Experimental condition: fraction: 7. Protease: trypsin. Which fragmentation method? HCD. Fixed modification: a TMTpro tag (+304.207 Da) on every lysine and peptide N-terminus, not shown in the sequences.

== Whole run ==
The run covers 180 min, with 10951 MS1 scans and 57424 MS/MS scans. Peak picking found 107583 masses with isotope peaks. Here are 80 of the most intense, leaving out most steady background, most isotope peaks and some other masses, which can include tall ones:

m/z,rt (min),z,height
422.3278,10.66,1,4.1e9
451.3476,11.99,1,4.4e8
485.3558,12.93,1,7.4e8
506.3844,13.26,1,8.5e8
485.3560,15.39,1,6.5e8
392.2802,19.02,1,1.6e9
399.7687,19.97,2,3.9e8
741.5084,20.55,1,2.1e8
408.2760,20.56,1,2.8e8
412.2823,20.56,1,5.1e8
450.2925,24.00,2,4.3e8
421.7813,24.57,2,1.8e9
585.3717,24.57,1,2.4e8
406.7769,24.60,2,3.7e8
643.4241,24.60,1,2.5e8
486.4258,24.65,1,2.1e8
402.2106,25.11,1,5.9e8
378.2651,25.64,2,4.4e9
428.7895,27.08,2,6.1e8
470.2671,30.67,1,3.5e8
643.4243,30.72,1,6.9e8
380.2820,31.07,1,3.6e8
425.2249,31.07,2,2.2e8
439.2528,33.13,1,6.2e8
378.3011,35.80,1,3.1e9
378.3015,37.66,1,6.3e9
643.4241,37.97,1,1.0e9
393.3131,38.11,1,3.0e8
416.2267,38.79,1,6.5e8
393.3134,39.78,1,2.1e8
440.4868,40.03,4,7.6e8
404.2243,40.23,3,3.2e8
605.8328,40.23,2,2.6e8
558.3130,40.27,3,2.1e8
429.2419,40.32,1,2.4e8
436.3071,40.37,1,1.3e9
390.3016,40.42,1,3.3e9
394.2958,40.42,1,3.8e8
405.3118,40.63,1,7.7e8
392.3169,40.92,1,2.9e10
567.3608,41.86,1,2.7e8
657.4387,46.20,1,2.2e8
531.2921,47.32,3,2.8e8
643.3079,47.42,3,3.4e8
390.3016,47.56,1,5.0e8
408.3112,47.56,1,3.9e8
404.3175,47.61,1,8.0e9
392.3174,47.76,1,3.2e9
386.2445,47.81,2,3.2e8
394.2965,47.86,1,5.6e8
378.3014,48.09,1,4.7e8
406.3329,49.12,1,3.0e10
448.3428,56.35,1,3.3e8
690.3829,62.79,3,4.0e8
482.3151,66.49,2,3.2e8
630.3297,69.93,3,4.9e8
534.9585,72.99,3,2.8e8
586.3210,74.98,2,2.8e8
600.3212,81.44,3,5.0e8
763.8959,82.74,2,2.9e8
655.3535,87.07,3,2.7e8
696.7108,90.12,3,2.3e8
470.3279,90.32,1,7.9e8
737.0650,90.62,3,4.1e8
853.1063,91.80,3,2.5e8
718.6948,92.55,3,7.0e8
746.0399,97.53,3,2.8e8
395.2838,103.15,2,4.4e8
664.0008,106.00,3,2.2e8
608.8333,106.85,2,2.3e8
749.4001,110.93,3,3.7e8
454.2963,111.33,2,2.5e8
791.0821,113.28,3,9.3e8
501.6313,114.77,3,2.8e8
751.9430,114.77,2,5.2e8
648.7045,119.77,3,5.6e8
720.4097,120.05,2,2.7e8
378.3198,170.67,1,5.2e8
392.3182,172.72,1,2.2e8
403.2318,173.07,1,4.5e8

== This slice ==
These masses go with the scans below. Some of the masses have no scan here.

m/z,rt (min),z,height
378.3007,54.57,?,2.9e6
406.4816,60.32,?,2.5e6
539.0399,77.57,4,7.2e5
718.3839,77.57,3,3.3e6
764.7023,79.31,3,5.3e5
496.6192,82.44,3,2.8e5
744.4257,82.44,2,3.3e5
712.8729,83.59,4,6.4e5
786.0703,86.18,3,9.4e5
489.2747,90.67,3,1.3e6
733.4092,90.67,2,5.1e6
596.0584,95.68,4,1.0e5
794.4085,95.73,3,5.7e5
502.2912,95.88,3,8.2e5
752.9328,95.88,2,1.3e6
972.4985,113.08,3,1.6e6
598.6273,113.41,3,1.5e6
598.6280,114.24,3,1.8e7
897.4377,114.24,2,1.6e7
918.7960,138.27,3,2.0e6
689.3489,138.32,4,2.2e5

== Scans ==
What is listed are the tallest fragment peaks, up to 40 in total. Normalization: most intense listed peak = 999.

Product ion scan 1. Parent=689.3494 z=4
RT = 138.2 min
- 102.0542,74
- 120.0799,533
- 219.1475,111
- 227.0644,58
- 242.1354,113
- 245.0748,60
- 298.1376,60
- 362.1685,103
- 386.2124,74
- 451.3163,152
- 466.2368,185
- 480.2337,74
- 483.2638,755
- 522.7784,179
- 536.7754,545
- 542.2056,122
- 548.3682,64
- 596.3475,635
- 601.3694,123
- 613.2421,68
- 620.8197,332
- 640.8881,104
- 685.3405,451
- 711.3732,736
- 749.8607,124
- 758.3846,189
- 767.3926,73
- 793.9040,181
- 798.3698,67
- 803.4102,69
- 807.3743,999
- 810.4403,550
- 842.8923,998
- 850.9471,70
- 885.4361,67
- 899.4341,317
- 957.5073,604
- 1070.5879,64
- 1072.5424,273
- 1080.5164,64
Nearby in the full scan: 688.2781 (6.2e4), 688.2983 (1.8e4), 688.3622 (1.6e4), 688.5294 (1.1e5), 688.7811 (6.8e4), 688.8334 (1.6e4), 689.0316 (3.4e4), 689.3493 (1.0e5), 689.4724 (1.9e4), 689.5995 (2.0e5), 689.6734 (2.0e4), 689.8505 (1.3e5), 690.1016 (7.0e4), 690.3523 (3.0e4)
Best match: ARS[+79.9663]PYLPAEEDALFVDLPGGPR
Estimated confidence: 90%
Also possible: ARSPY[+79.9663]LPAEEDALFVDLPGGPR (prob. 5%)
These differ only in where the modification sits.
Peak assignments (first sequence):
mz,ion
102.0542,imm(E)
120.0799,imm(F)
227.0644,ED-H2O internal
242.1354,y(5)++
245.0748,ED internal
298.1376,PAE internal
362.1685,FVD internal
386.2124,y(4)+
466.2368,y(5)-NH3+
480.2337,b(5)++
483.2638,y(5)+
536.7754,b(6)++
542.2056,PAEED internal
596.3475,y(6)+
601.3694,b(3)-H3PO4+
613.2421,PAEEDA internal
620.8197,b(8)++
685.3405,b(9)++
711.3732,y(7)+
749.8607,b(10)++
758.3846,b(11)-H3PO4++
793.9040,b(12)-H3PO4++
798.3698,b(11)-H2O++
807.3743,b(11)++
810.4403,y(8)+
842.8923,b(12)++
899.4341,b(13)++
957.5073,y(9)+
1070.5879,y(10)+
1072.5424,b(6)+

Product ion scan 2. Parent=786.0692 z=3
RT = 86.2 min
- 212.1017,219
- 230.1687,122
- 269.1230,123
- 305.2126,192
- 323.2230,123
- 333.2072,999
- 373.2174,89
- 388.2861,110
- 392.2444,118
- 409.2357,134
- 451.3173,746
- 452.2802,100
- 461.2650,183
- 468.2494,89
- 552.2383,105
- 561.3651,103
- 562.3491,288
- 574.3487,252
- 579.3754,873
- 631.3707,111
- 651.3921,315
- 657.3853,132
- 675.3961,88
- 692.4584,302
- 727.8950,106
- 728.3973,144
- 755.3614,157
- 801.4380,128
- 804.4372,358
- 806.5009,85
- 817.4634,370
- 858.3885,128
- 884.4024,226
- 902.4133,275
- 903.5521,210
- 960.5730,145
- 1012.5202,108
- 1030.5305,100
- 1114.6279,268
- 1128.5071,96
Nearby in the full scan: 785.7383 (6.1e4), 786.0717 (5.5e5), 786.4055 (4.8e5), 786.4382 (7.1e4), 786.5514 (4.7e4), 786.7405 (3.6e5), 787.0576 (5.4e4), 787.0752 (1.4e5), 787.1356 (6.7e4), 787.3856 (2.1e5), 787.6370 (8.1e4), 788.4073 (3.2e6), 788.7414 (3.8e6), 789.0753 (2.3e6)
Best match: SS[+79.9663]ITEPEGPNGPNIQK
Estimated confidence: 98%
Also possible: nothing close
Peak assignments:
mz,ion
212.1017,PN internal
269.1230,GPN internal
305.2126,tag ion
392.2444,b(1)+
451.3173,y(1)+
452.2802,y(5)++
461.2650,b(2)-H3PO4+
552.2383,PEGPNG internal
561.3651,y(2)-H2O+
562.3491,y(2)-NH3+
574.3487,b(3)-H3PO4+
579.3754,y(2)+
675.3961,b(4)-H3PO4+
692.4584,y(3)+
727.8950,y(11)++
728.3973,y(11)++ M+1
755.3614,b(4)-H2O+
804.4372,b(5)-H3PO4+
806.5009,y(4)+
884.4024,b(5)-H2O+
902.4133,b(5)+
903.5521,y(5)+
960.5730,y(6)+
1030.5305,b(7)-H3PO4+
1128.5071,b(7)+

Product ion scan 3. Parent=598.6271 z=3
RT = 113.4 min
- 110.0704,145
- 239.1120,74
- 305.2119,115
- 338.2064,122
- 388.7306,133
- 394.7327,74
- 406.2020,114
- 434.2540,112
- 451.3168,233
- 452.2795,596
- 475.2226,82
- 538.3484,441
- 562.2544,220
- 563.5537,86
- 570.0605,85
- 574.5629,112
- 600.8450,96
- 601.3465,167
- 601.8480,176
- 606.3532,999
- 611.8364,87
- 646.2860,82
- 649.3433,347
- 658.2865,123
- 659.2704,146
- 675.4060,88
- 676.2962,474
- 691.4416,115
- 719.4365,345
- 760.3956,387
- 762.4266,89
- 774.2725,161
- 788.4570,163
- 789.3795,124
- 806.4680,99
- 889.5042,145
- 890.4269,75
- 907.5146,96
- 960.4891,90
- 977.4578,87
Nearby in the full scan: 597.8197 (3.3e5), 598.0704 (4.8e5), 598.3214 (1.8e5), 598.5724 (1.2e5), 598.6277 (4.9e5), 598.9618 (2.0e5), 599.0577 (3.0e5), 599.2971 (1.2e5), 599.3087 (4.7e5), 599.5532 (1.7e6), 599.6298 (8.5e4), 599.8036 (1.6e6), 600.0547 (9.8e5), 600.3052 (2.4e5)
Best match: FPGLSTLNSS[+79.9663]GSSR
Estimated confidence: 80%
Also possible: FPGLSTLNSSGS[+79.9663]SR (prob. 5%); FPGLSTLNS[+79.9663]SGSSR (prob. 5%)
These differ only in where the modification sits.
Peak assignments (first sequence):
mz,ion
305.2119,tag ion
406.2020,y(4)+
452.2795,b(1)+
475.2226,y(5)-H3PO4+
562.2544,y(6)-H3PO4+
606.3532,b(3)+
676.2962,y(7)-H3PO4+
691.4416,a(4)+
719.4365,b(4)+
774.2725,y(7)+
788.4570,b(5)-H2O+
789.3795,y(8)-H3PO4+
806.4680,b(5)+
889.5042,b(6)-H2O+
890.4269,y(9)-H3PO4+
907.5146,b(6)+
977.4578,y(10)-H3PO4+

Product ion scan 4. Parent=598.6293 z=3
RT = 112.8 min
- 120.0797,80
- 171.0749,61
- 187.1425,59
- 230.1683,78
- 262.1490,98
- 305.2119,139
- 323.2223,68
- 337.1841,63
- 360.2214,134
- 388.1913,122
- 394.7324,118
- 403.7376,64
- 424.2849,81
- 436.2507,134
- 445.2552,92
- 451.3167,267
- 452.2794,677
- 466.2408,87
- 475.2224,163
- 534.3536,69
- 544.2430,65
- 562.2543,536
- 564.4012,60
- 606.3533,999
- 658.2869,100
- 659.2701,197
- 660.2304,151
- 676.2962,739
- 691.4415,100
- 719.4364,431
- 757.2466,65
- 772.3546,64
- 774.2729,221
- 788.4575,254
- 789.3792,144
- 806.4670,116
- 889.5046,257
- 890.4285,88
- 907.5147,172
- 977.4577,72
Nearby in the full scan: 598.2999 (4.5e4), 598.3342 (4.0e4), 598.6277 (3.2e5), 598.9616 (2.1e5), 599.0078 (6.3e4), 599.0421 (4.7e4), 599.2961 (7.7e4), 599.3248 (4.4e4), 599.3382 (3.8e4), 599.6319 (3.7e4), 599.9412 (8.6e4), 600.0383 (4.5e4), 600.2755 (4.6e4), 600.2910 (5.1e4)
Best match: FPGLSTLNSSGS[+79.9663]SR
Estimated confidence: 90%
Also possible: FPGLSTLNSSGSS[+79.9663]R (prob. 5%)
These differ only in where the modification sits.
Peak assignments (first sequence):
mz,ion
120.0797,imm(F)
262.1490,y(2)+
305.2119,tag ion
388.1913,y(4)-H3PO4+
424.2849,a(1)+
452.2794,b(1)+
475.2224,y(5)-H3PO4+
562.2543,y(6)-H3PO4+
606.3533,b(3)+
660.2304,y(6)+
676.2962,y(7)-H3PO4+
691.4415,a(4)+
719.4364,b(4)+
757.2466,y(7)-NH3+
774.2729,y(7)+
788.4575,b(5)-H2O+
789.3792,y(8)-H3PO4+
806.4670,b(5)+
889.5046,b(6)-H2O+
890.4285,y(9)-H3PO4+
907.5147,b(6)+
977.4577,y(10)-H3PO4+

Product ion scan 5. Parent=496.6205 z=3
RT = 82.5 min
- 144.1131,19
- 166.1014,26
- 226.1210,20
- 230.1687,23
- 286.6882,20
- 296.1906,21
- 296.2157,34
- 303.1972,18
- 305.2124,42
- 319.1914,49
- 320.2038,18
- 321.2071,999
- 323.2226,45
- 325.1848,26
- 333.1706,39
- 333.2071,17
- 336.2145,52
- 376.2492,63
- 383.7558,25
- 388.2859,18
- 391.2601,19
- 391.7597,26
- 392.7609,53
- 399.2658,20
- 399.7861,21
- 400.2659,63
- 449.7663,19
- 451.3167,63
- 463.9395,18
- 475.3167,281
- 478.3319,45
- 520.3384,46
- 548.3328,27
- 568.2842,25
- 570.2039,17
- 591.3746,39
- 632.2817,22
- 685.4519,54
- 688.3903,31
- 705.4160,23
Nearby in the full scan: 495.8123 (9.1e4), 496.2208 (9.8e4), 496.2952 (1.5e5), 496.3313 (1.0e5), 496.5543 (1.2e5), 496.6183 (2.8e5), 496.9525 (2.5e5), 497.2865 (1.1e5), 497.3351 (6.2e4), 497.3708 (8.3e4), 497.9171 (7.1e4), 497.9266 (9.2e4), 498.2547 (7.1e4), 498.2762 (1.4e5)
Best match: AVPLNAS[+79.9663]K
Estimated confidence: 98%
Also possible: nothing close
Peak assignments:
mz,ion
296.1906,y(3)-H3PO4++
305.2124,tag ion
325.1848,PLN internal
376.2492,b(1)+
451.3167,y(1)+
475.3167,b(2)+
520.3384,y(2)-H3PO4+
591.3746,y(3)-H3PO4+
685.4519,b(4)+
705.4160,y(4)-H3PO4+

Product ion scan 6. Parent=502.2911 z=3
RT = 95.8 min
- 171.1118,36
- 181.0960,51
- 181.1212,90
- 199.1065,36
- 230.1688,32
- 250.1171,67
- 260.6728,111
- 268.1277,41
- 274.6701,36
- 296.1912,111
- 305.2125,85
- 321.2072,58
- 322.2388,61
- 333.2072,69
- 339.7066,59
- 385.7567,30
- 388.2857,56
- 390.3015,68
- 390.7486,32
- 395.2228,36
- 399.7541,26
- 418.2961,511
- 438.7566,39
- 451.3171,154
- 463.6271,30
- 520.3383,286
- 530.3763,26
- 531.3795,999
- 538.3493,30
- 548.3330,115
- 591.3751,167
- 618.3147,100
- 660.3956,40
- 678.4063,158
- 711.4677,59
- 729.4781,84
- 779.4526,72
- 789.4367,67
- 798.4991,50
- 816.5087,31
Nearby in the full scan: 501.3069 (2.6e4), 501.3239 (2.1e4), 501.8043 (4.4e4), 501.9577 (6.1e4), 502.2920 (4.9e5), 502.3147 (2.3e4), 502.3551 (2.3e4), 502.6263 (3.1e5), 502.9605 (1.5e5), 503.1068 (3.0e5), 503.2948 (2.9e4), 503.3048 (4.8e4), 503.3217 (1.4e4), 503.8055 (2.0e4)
Best match: IIPTSAS[+79.9663]K
Estimated confidence: 99%
Also possible: nothing close
Peak assignments:
mz,ion
171.1118,PT-CO internal
181.0960,PT-H2O internal
199.1065,PT internal
260.6728,y(2)-H3PO4++
296.1912,y(3)-H3PO4++
305.2125,tag ion
339.7066,y(4)-H3PO4++
390.3015,a(1)+
418.2961,b(1)+
438.7566,y(6)-H3PO4++
451.3171,y(1)+
520.3383,y(2)-H3PO4+
531.3795,b(2)+
591.3751,y(3)-H3PO4+
618.3147,y(2)+
678.4063,y(4)-H3PO4+
711.4677,b(4)-H2O+
729.4781,b(4)+
779.4526,y(5)-H3PO4+
798.4991,b(5)-H2O+
816.5087,b(5)+

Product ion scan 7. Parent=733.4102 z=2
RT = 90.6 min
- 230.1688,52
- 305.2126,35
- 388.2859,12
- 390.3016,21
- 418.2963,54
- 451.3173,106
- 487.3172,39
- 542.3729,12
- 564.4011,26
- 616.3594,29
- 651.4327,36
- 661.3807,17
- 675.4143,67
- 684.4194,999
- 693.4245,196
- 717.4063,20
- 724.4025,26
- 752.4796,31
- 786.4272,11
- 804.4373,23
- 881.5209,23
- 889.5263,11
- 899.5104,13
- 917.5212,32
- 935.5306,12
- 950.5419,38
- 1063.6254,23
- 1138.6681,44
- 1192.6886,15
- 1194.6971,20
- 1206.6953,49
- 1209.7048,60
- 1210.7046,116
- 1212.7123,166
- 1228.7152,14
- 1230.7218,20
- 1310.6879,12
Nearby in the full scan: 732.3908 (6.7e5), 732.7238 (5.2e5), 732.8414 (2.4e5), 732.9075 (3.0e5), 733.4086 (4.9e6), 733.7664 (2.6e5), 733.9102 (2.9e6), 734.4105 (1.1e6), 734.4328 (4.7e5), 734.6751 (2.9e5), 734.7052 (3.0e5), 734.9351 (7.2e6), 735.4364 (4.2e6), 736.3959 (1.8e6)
Best match: LS[+79.9663]ETSIK
Estimated confidence: 99%
Also possible: nothing close
Peak assignments:
mz,ion
305.2126,tag ion
390.3016,a(1)+
418.2963,b(1)+
451.3173,y(1)+
487.3172,b(2)-H3PO4+
564.4011,y(2)+
616.3594,b(3)-H3PO4+
651.4327,y(3)+
684.4194,precursor-H3PO4++
717.4063,b(4)-H3PO4+
724.4025,precursor-H2O++
752.4796,y(4)+
804.4373,b(5)-H3PO4+
881.5209,y(5)+
917.5212,b(6)-H3PO4+
950.5419,y(6)-H3PO4+

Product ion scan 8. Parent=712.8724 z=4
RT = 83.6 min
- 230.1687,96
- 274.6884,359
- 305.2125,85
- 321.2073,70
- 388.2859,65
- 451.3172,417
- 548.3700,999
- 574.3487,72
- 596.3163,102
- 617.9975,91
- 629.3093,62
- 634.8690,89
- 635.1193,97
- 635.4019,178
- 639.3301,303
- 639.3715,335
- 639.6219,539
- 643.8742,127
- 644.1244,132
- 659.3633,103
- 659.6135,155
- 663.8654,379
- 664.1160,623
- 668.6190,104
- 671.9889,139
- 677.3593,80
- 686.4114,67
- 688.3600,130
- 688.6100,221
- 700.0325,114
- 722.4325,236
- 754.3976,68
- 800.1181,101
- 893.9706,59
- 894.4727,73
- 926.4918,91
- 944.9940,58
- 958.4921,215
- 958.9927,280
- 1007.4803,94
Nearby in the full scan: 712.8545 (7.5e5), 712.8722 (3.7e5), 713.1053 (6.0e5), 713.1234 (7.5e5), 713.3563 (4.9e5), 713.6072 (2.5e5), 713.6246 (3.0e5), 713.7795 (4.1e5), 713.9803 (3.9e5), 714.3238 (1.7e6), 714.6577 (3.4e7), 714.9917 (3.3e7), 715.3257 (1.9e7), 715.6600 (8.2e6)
Best match: SRSERPPT[+79.9663]VLM[+15.9949]TEELSSPK
Estimated confidence: 35%
Also possible: SRS[+79.9663]ERPPTVLM[+15.9949]TEELSSPK (prob. 25%); S[+79.9663]RSERPPTVLM[+15.9949]TEELSSPK (prob. 15%); SRSERPPTVLM[+15.9949]T[+79.9663]EELSSPK (prob. 5%)
These differ only in where the modification sits.
Peak assignments (first sequence):
mz,ion
274.6884,y(2)++
305.2125,tag ion
451.3172,y(1)+
548.3700,y(2)+
635.4019,y(3)+
671.9889,b(14)+++
722.4325,y(4)+
754.3976,b(10)++
893.9706,b(13)-H3PO4++
894.4727,b(13)-H3PO4++ M+1
958.4921,b(14)-H3PO4++
958.9927,b(14)-H3PO4++ M+1
1007.4803,b(14)++

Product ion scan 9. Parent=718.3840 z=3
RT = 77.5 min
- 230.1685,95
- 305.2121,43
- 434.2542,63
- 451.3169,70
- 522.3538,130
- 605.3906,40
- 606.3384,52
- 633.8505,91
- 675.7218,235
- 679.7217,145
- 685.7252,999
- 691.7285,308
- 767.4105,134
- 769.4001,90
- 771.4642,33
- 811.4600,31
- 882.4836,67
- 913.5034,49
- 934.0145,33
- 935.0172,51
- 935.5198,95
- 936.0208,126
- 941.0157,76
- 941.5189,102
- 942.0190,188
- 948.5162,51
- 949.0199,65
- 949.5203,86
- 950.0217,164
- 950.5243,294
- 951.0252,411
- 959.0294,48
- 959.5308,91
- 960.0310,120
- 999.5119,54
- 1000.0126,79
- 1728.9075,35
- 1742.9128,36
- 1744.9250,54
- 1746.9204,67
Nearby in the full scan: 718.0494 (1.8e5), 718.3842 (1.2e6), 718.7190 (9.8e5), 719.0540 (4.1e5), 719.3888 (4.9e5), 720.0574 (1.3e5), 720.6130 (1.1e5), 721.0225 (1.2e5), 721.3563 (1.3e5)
Best match: ETAYIVERPST[+79.9663]AK
Estimated confidence: 80%
Also possible: ETAYIVERPS[+79.9663]TAK (prob. 15%)
These differ only in where the modification sits.
Peak assignments (first sequence):
mz,ion
305.2121,tag ion
434.2542,b(1)+
451.3169,y(1)+
522.3538,y(2)+
605.3906,y(3)-H3PO4+
606.3384,b(3)+
633.8505,b(8)++
685.7252,precursor-H3PO4+++
767.4105,b(11)-H3PO4++
769.4001,b(4)+
811.4600,y(12)-H3PO4++
882.4836,b(5)+

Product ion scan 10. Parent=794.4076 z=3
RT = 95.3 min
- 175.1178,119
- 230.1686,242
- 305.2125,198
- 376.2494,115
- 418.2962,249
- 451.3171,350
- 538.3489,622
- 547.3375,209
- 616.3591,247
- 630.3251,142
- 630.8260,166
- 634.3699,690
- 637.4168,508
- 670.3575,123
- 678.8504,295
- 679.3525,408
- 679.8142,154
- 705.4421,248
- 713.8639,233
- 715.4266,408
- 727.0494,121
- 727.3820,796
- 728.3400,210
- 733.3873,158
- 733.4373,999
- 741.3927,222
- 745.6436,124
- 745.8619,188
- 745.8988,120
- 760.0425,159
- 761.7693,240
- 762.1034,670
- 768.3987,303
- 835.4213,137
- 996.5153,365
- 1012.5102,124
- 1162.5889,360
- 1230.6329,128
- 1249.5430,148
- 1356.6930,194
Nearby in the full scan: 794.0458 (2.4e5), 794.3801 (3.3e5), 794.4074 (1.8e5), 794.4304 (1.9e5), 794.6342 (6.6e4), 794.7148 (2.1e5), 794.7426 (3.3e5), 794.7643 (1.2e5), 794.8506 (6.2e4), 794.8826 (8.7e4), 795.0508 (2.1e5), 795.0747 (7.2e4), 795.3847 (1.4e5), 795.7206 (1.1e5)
Best match: LESVPPPPPS[+79.9663]PSAAAAGAPGAR
Estimated confidence: 95%
Also possible: nothing close
Peak assignments:
mz,ion
175.1178,y(1)+
305.2125,tag ion
418.2962,b(1)+
547.3375,b(2)+
616.3591,b(3)-H2O+
630.3251,y(15)-H3PO4++
630.8260,y(15)-H3PO4++ M+1
634.3699,b(3)+
670.3575,y(8)+
678.8504,y(16)-H3PO4++
679.3525,y(16)-H3PO4++ M+1
705.4421,a(4)+
715.4266,b(4)-H2O+
727.3820,y(17)-H3PO4++
733.4373,b(4)+
741.3927,y(9)+
996.5153,y(12)+
1162.5889,y(14)-H3PO4+
1356.6930,y(16)-H3PO4+

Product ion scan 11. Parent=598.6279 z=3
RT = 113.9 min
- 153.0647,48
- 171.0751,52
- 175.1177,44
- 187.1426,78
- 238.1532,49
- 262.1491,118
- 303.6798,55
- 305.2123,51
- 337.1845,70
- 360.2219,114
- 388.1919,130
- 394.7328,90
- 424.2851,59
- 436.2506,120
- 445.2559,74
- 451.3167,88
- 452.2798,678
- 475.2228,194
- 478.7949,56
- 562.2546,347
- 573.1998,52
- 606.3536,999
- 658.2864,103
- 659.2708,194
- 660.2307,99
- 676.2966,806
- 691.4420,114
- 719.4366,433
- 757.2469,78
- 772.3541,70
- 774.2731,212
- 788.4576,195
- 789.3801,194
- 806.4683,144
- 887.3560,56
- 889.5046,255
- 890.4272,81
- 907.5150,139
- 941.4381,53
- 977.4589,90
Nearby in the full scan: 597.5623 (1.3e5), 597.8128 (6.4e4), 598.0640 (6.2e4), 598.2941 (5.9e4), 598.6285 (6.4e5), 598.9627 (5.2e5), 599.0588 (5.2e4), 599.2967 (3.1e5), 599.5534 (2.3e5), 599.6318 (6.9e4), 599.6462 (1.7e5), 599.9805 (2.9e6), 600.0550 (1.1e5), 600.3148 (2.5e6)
Same precursor as scan 4. Recurring here: scan 4's b(1)+, b(3)+, b(4)+, b(5)+, b(6)+, y(2)+, y(6)+ and y(7)+.
Best match: FPGLSTLNSSGS[+79.9663]SR
Estimated confidence: 85%
Also possible: FPGLSTLNSSGSS[+79.9663]R (prob. 10%)
These differ only in where the modification sits.
Peak assignments (first sequence):
mz,ion
175.1177,y(1)+
262.1491,y(2)+
305.2123,tag ion
388.1919,y(4)-H3PO4+
424.2851,a(1)+
452.2798,b(1)+
475.2228,y(5)-H3PO4+
562.2546,y(6)-H3PO4+
573.1998,y(5)+
606.3536,b(3)+
660.2307,y(6)+
676.2966,y(7)-H3PO4+
691.4420,a(4)+
719.4366,b(4)+
757.2469,y(7)-NH3+
774.2731,y(7)+
788.4576,b(5)-H2O+
789.3801,y(8)-H3PO4+
806.4683,b(5)+
887.3560,y(8)+
889.5046,b(6)-H2O+
890.4272,y(9)-H3PO4+
907.5150,b(6)+
977.4589,y(10)-H3PO4+

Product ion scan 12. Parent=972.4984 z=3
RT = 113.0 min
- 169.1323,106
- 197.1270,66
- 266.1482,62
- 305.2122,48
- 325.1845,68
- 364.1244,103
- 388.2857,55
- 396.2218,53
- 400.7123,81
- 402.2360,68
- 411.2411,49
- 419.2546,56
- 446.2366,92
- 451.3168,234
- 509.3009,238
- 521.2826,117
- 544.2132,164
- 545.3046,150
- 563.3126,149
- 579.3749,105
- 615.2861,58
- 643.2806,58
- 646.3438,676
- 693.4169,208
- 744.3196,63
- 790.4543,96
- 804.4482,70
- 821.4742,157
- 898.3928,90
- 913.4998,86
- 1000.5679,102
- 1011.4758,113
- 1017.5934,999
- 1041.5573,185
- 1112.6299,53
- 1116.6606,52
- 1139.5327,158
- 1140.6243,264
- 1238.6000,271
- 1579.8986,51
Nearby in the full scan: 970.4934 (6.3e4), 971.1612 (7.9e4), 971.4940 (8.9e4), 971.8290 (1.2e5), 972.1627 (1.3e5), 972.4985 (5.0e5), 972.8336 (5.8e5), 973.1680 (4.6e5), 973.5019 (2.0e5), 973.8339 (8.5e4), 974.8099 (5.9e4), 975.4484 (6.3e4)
Best match: NSGT[+79.9663]PGLQVPVS[+79.9663]PTVPVQNQK
Estimated confidence: 55%
Also possible: NS[+79.9663]GTPGLQVPVS[+79.9663]PTVPVQNQK (prob. 30%); NSGT[+79.9663]PGLQVPVSPT[+79.9663]VPVQNQK (prob. 5%)
These differ only in where the modification sits.
Peak assignments (first sequence):
mz,ion
169.1323,VP-CO internal
197.1270,VP internal
305.2122,tag ion
325.1845,QVP internal
364.1244,PVS[+79.9663] internal
396.2218,PGLQ internal
411.2411,y(4)++
419.2546,b(1)+
451.3168,y(1)+
509.3009,y(6)++
563.3126,b(3)+
579.3749,y(2)+
646.3438,b(4)-H3PO4+
693.4169,y(3)+
744.3196,b(4)+
790.4543,y(12)-H3PO4++
804.4482,y(4)-NH3+
821.4742,y(4)+
898.3928,b(6)+
913.4998,b(7)-H3PO4+
1000.5679,y(6)-NH3+
1011.4758,b(7)+
1017.5934,y(6)+
1041.5573,b(8)-H3PO4+
1116.6606,y(7)+
1139.5327,b(8)+
1140.6243,b(9)-H3PO4+
1238.6000,b(9)+
1579.8986,y(12)-H3PO4+

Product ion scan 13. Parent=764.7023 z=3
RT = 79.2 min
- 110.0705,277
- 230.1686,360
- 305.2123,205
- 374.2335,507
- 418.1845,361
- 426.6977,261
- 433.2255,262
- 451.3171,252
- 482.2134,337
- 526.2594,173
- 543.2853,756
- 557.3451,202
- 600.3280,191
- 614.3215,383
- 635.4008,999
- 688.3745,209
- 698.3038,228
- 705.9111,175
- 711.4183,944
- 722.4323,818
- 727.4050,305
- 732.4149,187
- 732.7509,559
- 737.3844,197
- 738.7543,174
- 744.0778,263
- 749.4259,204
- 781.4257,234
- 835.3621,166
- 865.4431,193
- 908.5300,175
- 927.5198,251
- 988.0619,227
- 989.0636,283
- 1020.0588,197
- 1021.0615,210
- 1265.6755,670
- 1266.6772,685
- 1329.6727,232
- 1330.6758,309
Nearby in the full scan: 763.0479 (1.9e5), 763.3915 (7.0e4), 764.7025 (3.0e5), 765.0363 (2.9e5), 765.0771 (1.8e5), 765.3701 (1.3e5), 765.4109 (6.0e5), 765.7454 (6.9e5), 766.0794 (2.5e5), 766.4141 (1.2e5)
Best match: S[+79.9663]PEHQPSAM[+15.9949]SLLAPPSSR
Estimated confidence: 90%
Also possible: nothing close
Peak assignments:
mz,ion
110.0705,imm(H)
305.2123,tag ion
418.1845,b(4)++
433.2255,b(5)-H3PO4++
482.2134,b(5)++
526.2594,y(5)-NH3+
543.2853,y(5)+
600.3280,b(3)-H3PO4+
614.3215,y(6)+
698.3038,b(3)+
727.4050,y(7)+
737.3844,b(4)-H3PO4+
835.3621,b(4)+
865.4431,b(5)-H3PO4+
927.5198,y(9)+
1265.6755,y(13)-CH4SO+
1266.6772,y(13)-CH4SO+ M+1
1329.6727,y(13)+
1330.6758,y(13)+ M+1

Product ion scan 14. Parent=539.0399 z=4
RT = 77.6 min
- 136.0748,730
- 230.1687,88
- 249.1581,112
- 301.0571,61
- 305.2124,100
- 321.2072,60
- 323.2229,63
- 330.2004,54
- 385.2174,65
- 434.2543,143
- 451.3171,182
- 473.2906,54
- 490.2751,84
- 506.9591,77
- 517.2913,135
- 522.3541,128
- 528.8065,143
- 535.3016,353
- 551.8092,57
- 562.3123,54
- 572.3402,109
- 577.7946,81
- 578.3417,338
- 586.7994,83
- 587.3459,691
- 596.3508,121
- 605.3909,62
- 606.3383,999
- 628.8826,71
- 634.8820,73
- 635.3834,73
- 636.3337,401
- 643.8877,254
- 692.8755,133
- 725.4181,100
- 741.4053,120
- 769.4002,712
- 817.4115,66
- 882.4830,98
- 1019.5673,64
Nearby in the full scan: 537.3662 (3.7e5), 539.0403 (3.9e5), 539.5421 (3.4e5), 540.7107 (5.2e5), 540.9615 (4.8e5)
Best match: ETAYIVERPST[+79.9663]AK
Estimated confidence: 65%
Also possible: ETAYIVERPS[+79.9663]TAK (prob. 30%)
These differ only in where the modification sits.
Peak assignments (first sequence):
mz,ion
136.0748,imm(Y)
305.2124,tag ion
385.2174,VER internal
434.2543,b(1)+
451.3171,y(1)+
473.2906,y(6)-H3PO4++
517.2913,b(2)-H2O+
522.3541,y(2)+
535.3016,b(2)+
577.7946,y(7)-H2O++
578.3417,a(3)+
586.7994,y(7)++
587.3459,y(8)-H3PO4++
605.3909,y(3)-H3PO4+
606.3383,b(3)+
636.3337,y(8)++
643.8877,y(9)-H3PO4++
692.8755,y(9)++
725.4181,y(10)-H3PO4++
741.4053,a(4)+
769.4002,b(4)+
882.4830,b(5)+

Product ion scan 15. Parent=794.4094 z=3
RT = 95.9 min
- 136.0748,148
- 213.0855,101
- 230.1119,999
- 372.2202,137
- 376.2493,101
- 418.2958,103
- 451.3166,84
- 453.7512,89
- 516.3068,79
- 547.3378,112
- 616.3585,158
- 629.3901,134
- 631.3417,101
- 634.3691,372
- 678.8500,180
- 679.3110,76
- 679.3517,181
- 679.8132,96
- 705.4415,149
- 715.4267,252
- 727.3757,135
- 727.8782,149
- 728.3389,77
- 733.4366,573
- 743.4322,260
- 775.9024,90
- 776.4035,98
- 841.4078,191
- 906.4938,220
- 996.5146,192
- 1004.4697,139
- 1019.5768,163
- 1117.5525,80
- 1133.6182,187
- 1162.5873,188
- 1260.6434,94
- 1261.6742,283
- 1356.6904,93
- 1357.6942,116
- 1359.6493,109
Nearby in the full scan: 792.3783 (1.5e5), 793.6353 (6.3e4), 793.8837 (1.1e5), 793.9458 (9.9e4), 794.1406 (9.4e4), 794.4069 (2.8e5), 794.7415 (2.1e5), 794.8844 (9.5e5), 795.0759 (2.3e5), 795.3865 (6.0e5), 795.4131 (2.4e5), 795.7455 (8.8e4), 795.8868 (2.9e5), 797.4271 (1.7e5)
Same precursor as scan 10. Shared peaks include that scan's b(1)+, b(2)+, b(3)+, b(4)+ and y(12)+.
Best match: LESVPPPPPS[+79.9663]PSAAAAGAPGAR
Estimated confidence: 85%
Also possible: nothing close
Peak assignments:
mz,ion
230.1119,SAA internal
418.2958,b(1)+
547.3378,b(2)+
616.3585,b(3)-H2O+
634.3691,b(3)+
678.8500,y(16)-H3PO4++
679.3110,y(15)++
679.3517,y(16)-H3PO4++ M+1
679.8132,y(15)++ M+1
705.4415,a(4)+
715.4267,b(4)-H2O+
727.3757,y(17)-H3PO4++
727.8782,y(17)-H3PO4++ M+1
733.4366,b(4)+
775.9024,y(18)-H3PO4++
776.4035,y(18)-H3PO4++ M+1
996.5146,y(12)+
1162.5873,y(14)-H3PO4+
1356.6904,y(16)-H3PO4+
1357.6942,y(16)-H3PO4+ M+1

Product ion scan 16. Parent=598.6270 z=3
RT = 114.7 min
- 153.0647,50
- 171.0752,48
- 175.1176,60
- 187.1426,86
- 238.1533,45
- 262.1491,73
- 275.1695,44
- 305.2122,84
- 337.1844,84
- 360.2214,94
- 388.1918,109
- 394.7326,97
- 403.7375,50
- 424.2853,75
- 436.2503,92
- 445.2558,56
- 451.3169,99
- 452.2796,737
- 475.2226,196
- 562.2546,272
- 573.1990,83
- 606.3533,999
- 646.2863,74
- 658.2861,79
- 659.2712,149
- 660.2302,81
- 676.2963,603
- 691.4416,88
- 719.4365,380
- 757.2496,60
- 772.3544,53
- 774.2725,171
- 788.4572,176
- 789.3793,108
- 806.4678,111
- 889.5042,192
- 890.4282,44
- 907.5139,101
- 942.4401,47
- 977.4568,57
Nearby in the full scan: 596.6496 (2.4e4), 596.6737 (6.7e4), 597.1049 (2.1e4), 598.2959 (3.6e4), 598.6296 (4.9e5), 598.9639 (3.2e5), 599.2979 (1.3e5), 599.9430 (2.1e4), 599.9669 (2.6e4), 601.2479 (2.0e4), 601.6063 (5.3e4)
The same precursor as scan 11. Shared peaks include that scan's b(4)+, b(5)+, b(6)+, y(1)+, y(2)+, y(5)+, y(6)+ and y(7)+.
Best match: FPGLSTLNSSGS[+79.9663]SR
Estimated confidence: 85%
Also possible: FPGLSTLNSSGSS[+79.9663]R (prob. 10%)
These differ only in where the modification sits.
Peak assignments (first sequence):
mz,ion
175.1176,y(1)+
262.1491,y(2)+
305.2122,tag ion
388.1918,y(4)-H3PO4+
424.2853,a(1)+
452.2796,b(1)+
475.2226,y(5)-H3PO4+
562.2546,y(6)-H3PO4+
573.1990,y(5)+
606.3533,b(3)+
660.2302,y(6)+
676.2963,y(7)-H3PO4+
691.4416,a(4)+
719.4365,b(4)+
757.2496,y(7)-NH3+
774.2725,y(7)+
788.4572,b(5)-H2O+
789.3793,y(8)-H3PO4+
806.4678,b(5)+
889.5042,b(6)-H2O+
890.4282,y(9)-H3PO4+
907.5139,b(6)+
977.4568,y(10)-H3PO4+

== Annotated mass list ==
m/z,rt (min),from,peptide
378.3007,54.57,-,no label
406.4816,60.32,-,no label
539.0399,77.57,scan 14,ETAYIVERPST[+79.9663]AK (site uncertain)
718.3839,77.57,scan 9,ETAYIVERPST[+79.9663]AK (site uncertain)
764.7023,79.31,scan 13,S[+79.9663]PEHQPSAM[+15.9949]SLLAPPSSR
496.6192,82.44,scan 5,AVPLNAS[+79.9663]K
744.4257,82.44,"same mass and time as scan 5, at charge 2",AVPLNAS[+79.9663]K
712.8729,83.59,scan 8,SRSERPPT[+79.9663]VLM[+15.9949]TEELSSPK (only a guess)
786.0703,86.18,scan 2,SS[+79.9663]ITEPEGPNGPNIQK
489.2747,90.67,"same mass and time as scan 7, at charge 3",LS[+79.9663]ETSIK
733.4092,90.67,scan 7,LS[+79.9663]ETSIK
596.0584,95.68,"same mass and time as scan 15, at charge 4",LESVPPPPPS[+79.9663]PSAAAAGAPGAR
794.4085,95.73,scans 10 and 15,LESVPPPPPS[+79.9663]PSAAAAGAPGAR
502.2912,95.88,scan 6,IIPTSAS[+79.9663]K
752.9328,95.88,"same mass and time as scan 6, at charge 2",IIPTSAS[+79.9663]K
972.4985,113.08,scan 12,NSGT[+79.9663]PGLQVPVS[+79.9663]PTVPVQNQK (site uncertain)
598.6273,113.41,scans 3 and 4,FPGLSTLNSSGS[+79.9663]SR (site uncertain)
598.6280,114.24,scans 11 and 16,FPGLSTLNSSGS[+79.9663]SR (site uncertain)
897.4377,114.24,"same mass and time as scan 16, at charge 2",FPGLSTLNSSGS[+79.9663]SR (site uncertain)
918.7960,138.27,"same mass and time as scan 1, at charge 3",ARS[+79.9663]PYLPAEEDALFVDLPGGPR (site uncertain)
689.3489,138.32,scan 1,ARS[+79.9663]PYLPAEEDALFVDLPGGPR (site uncertain)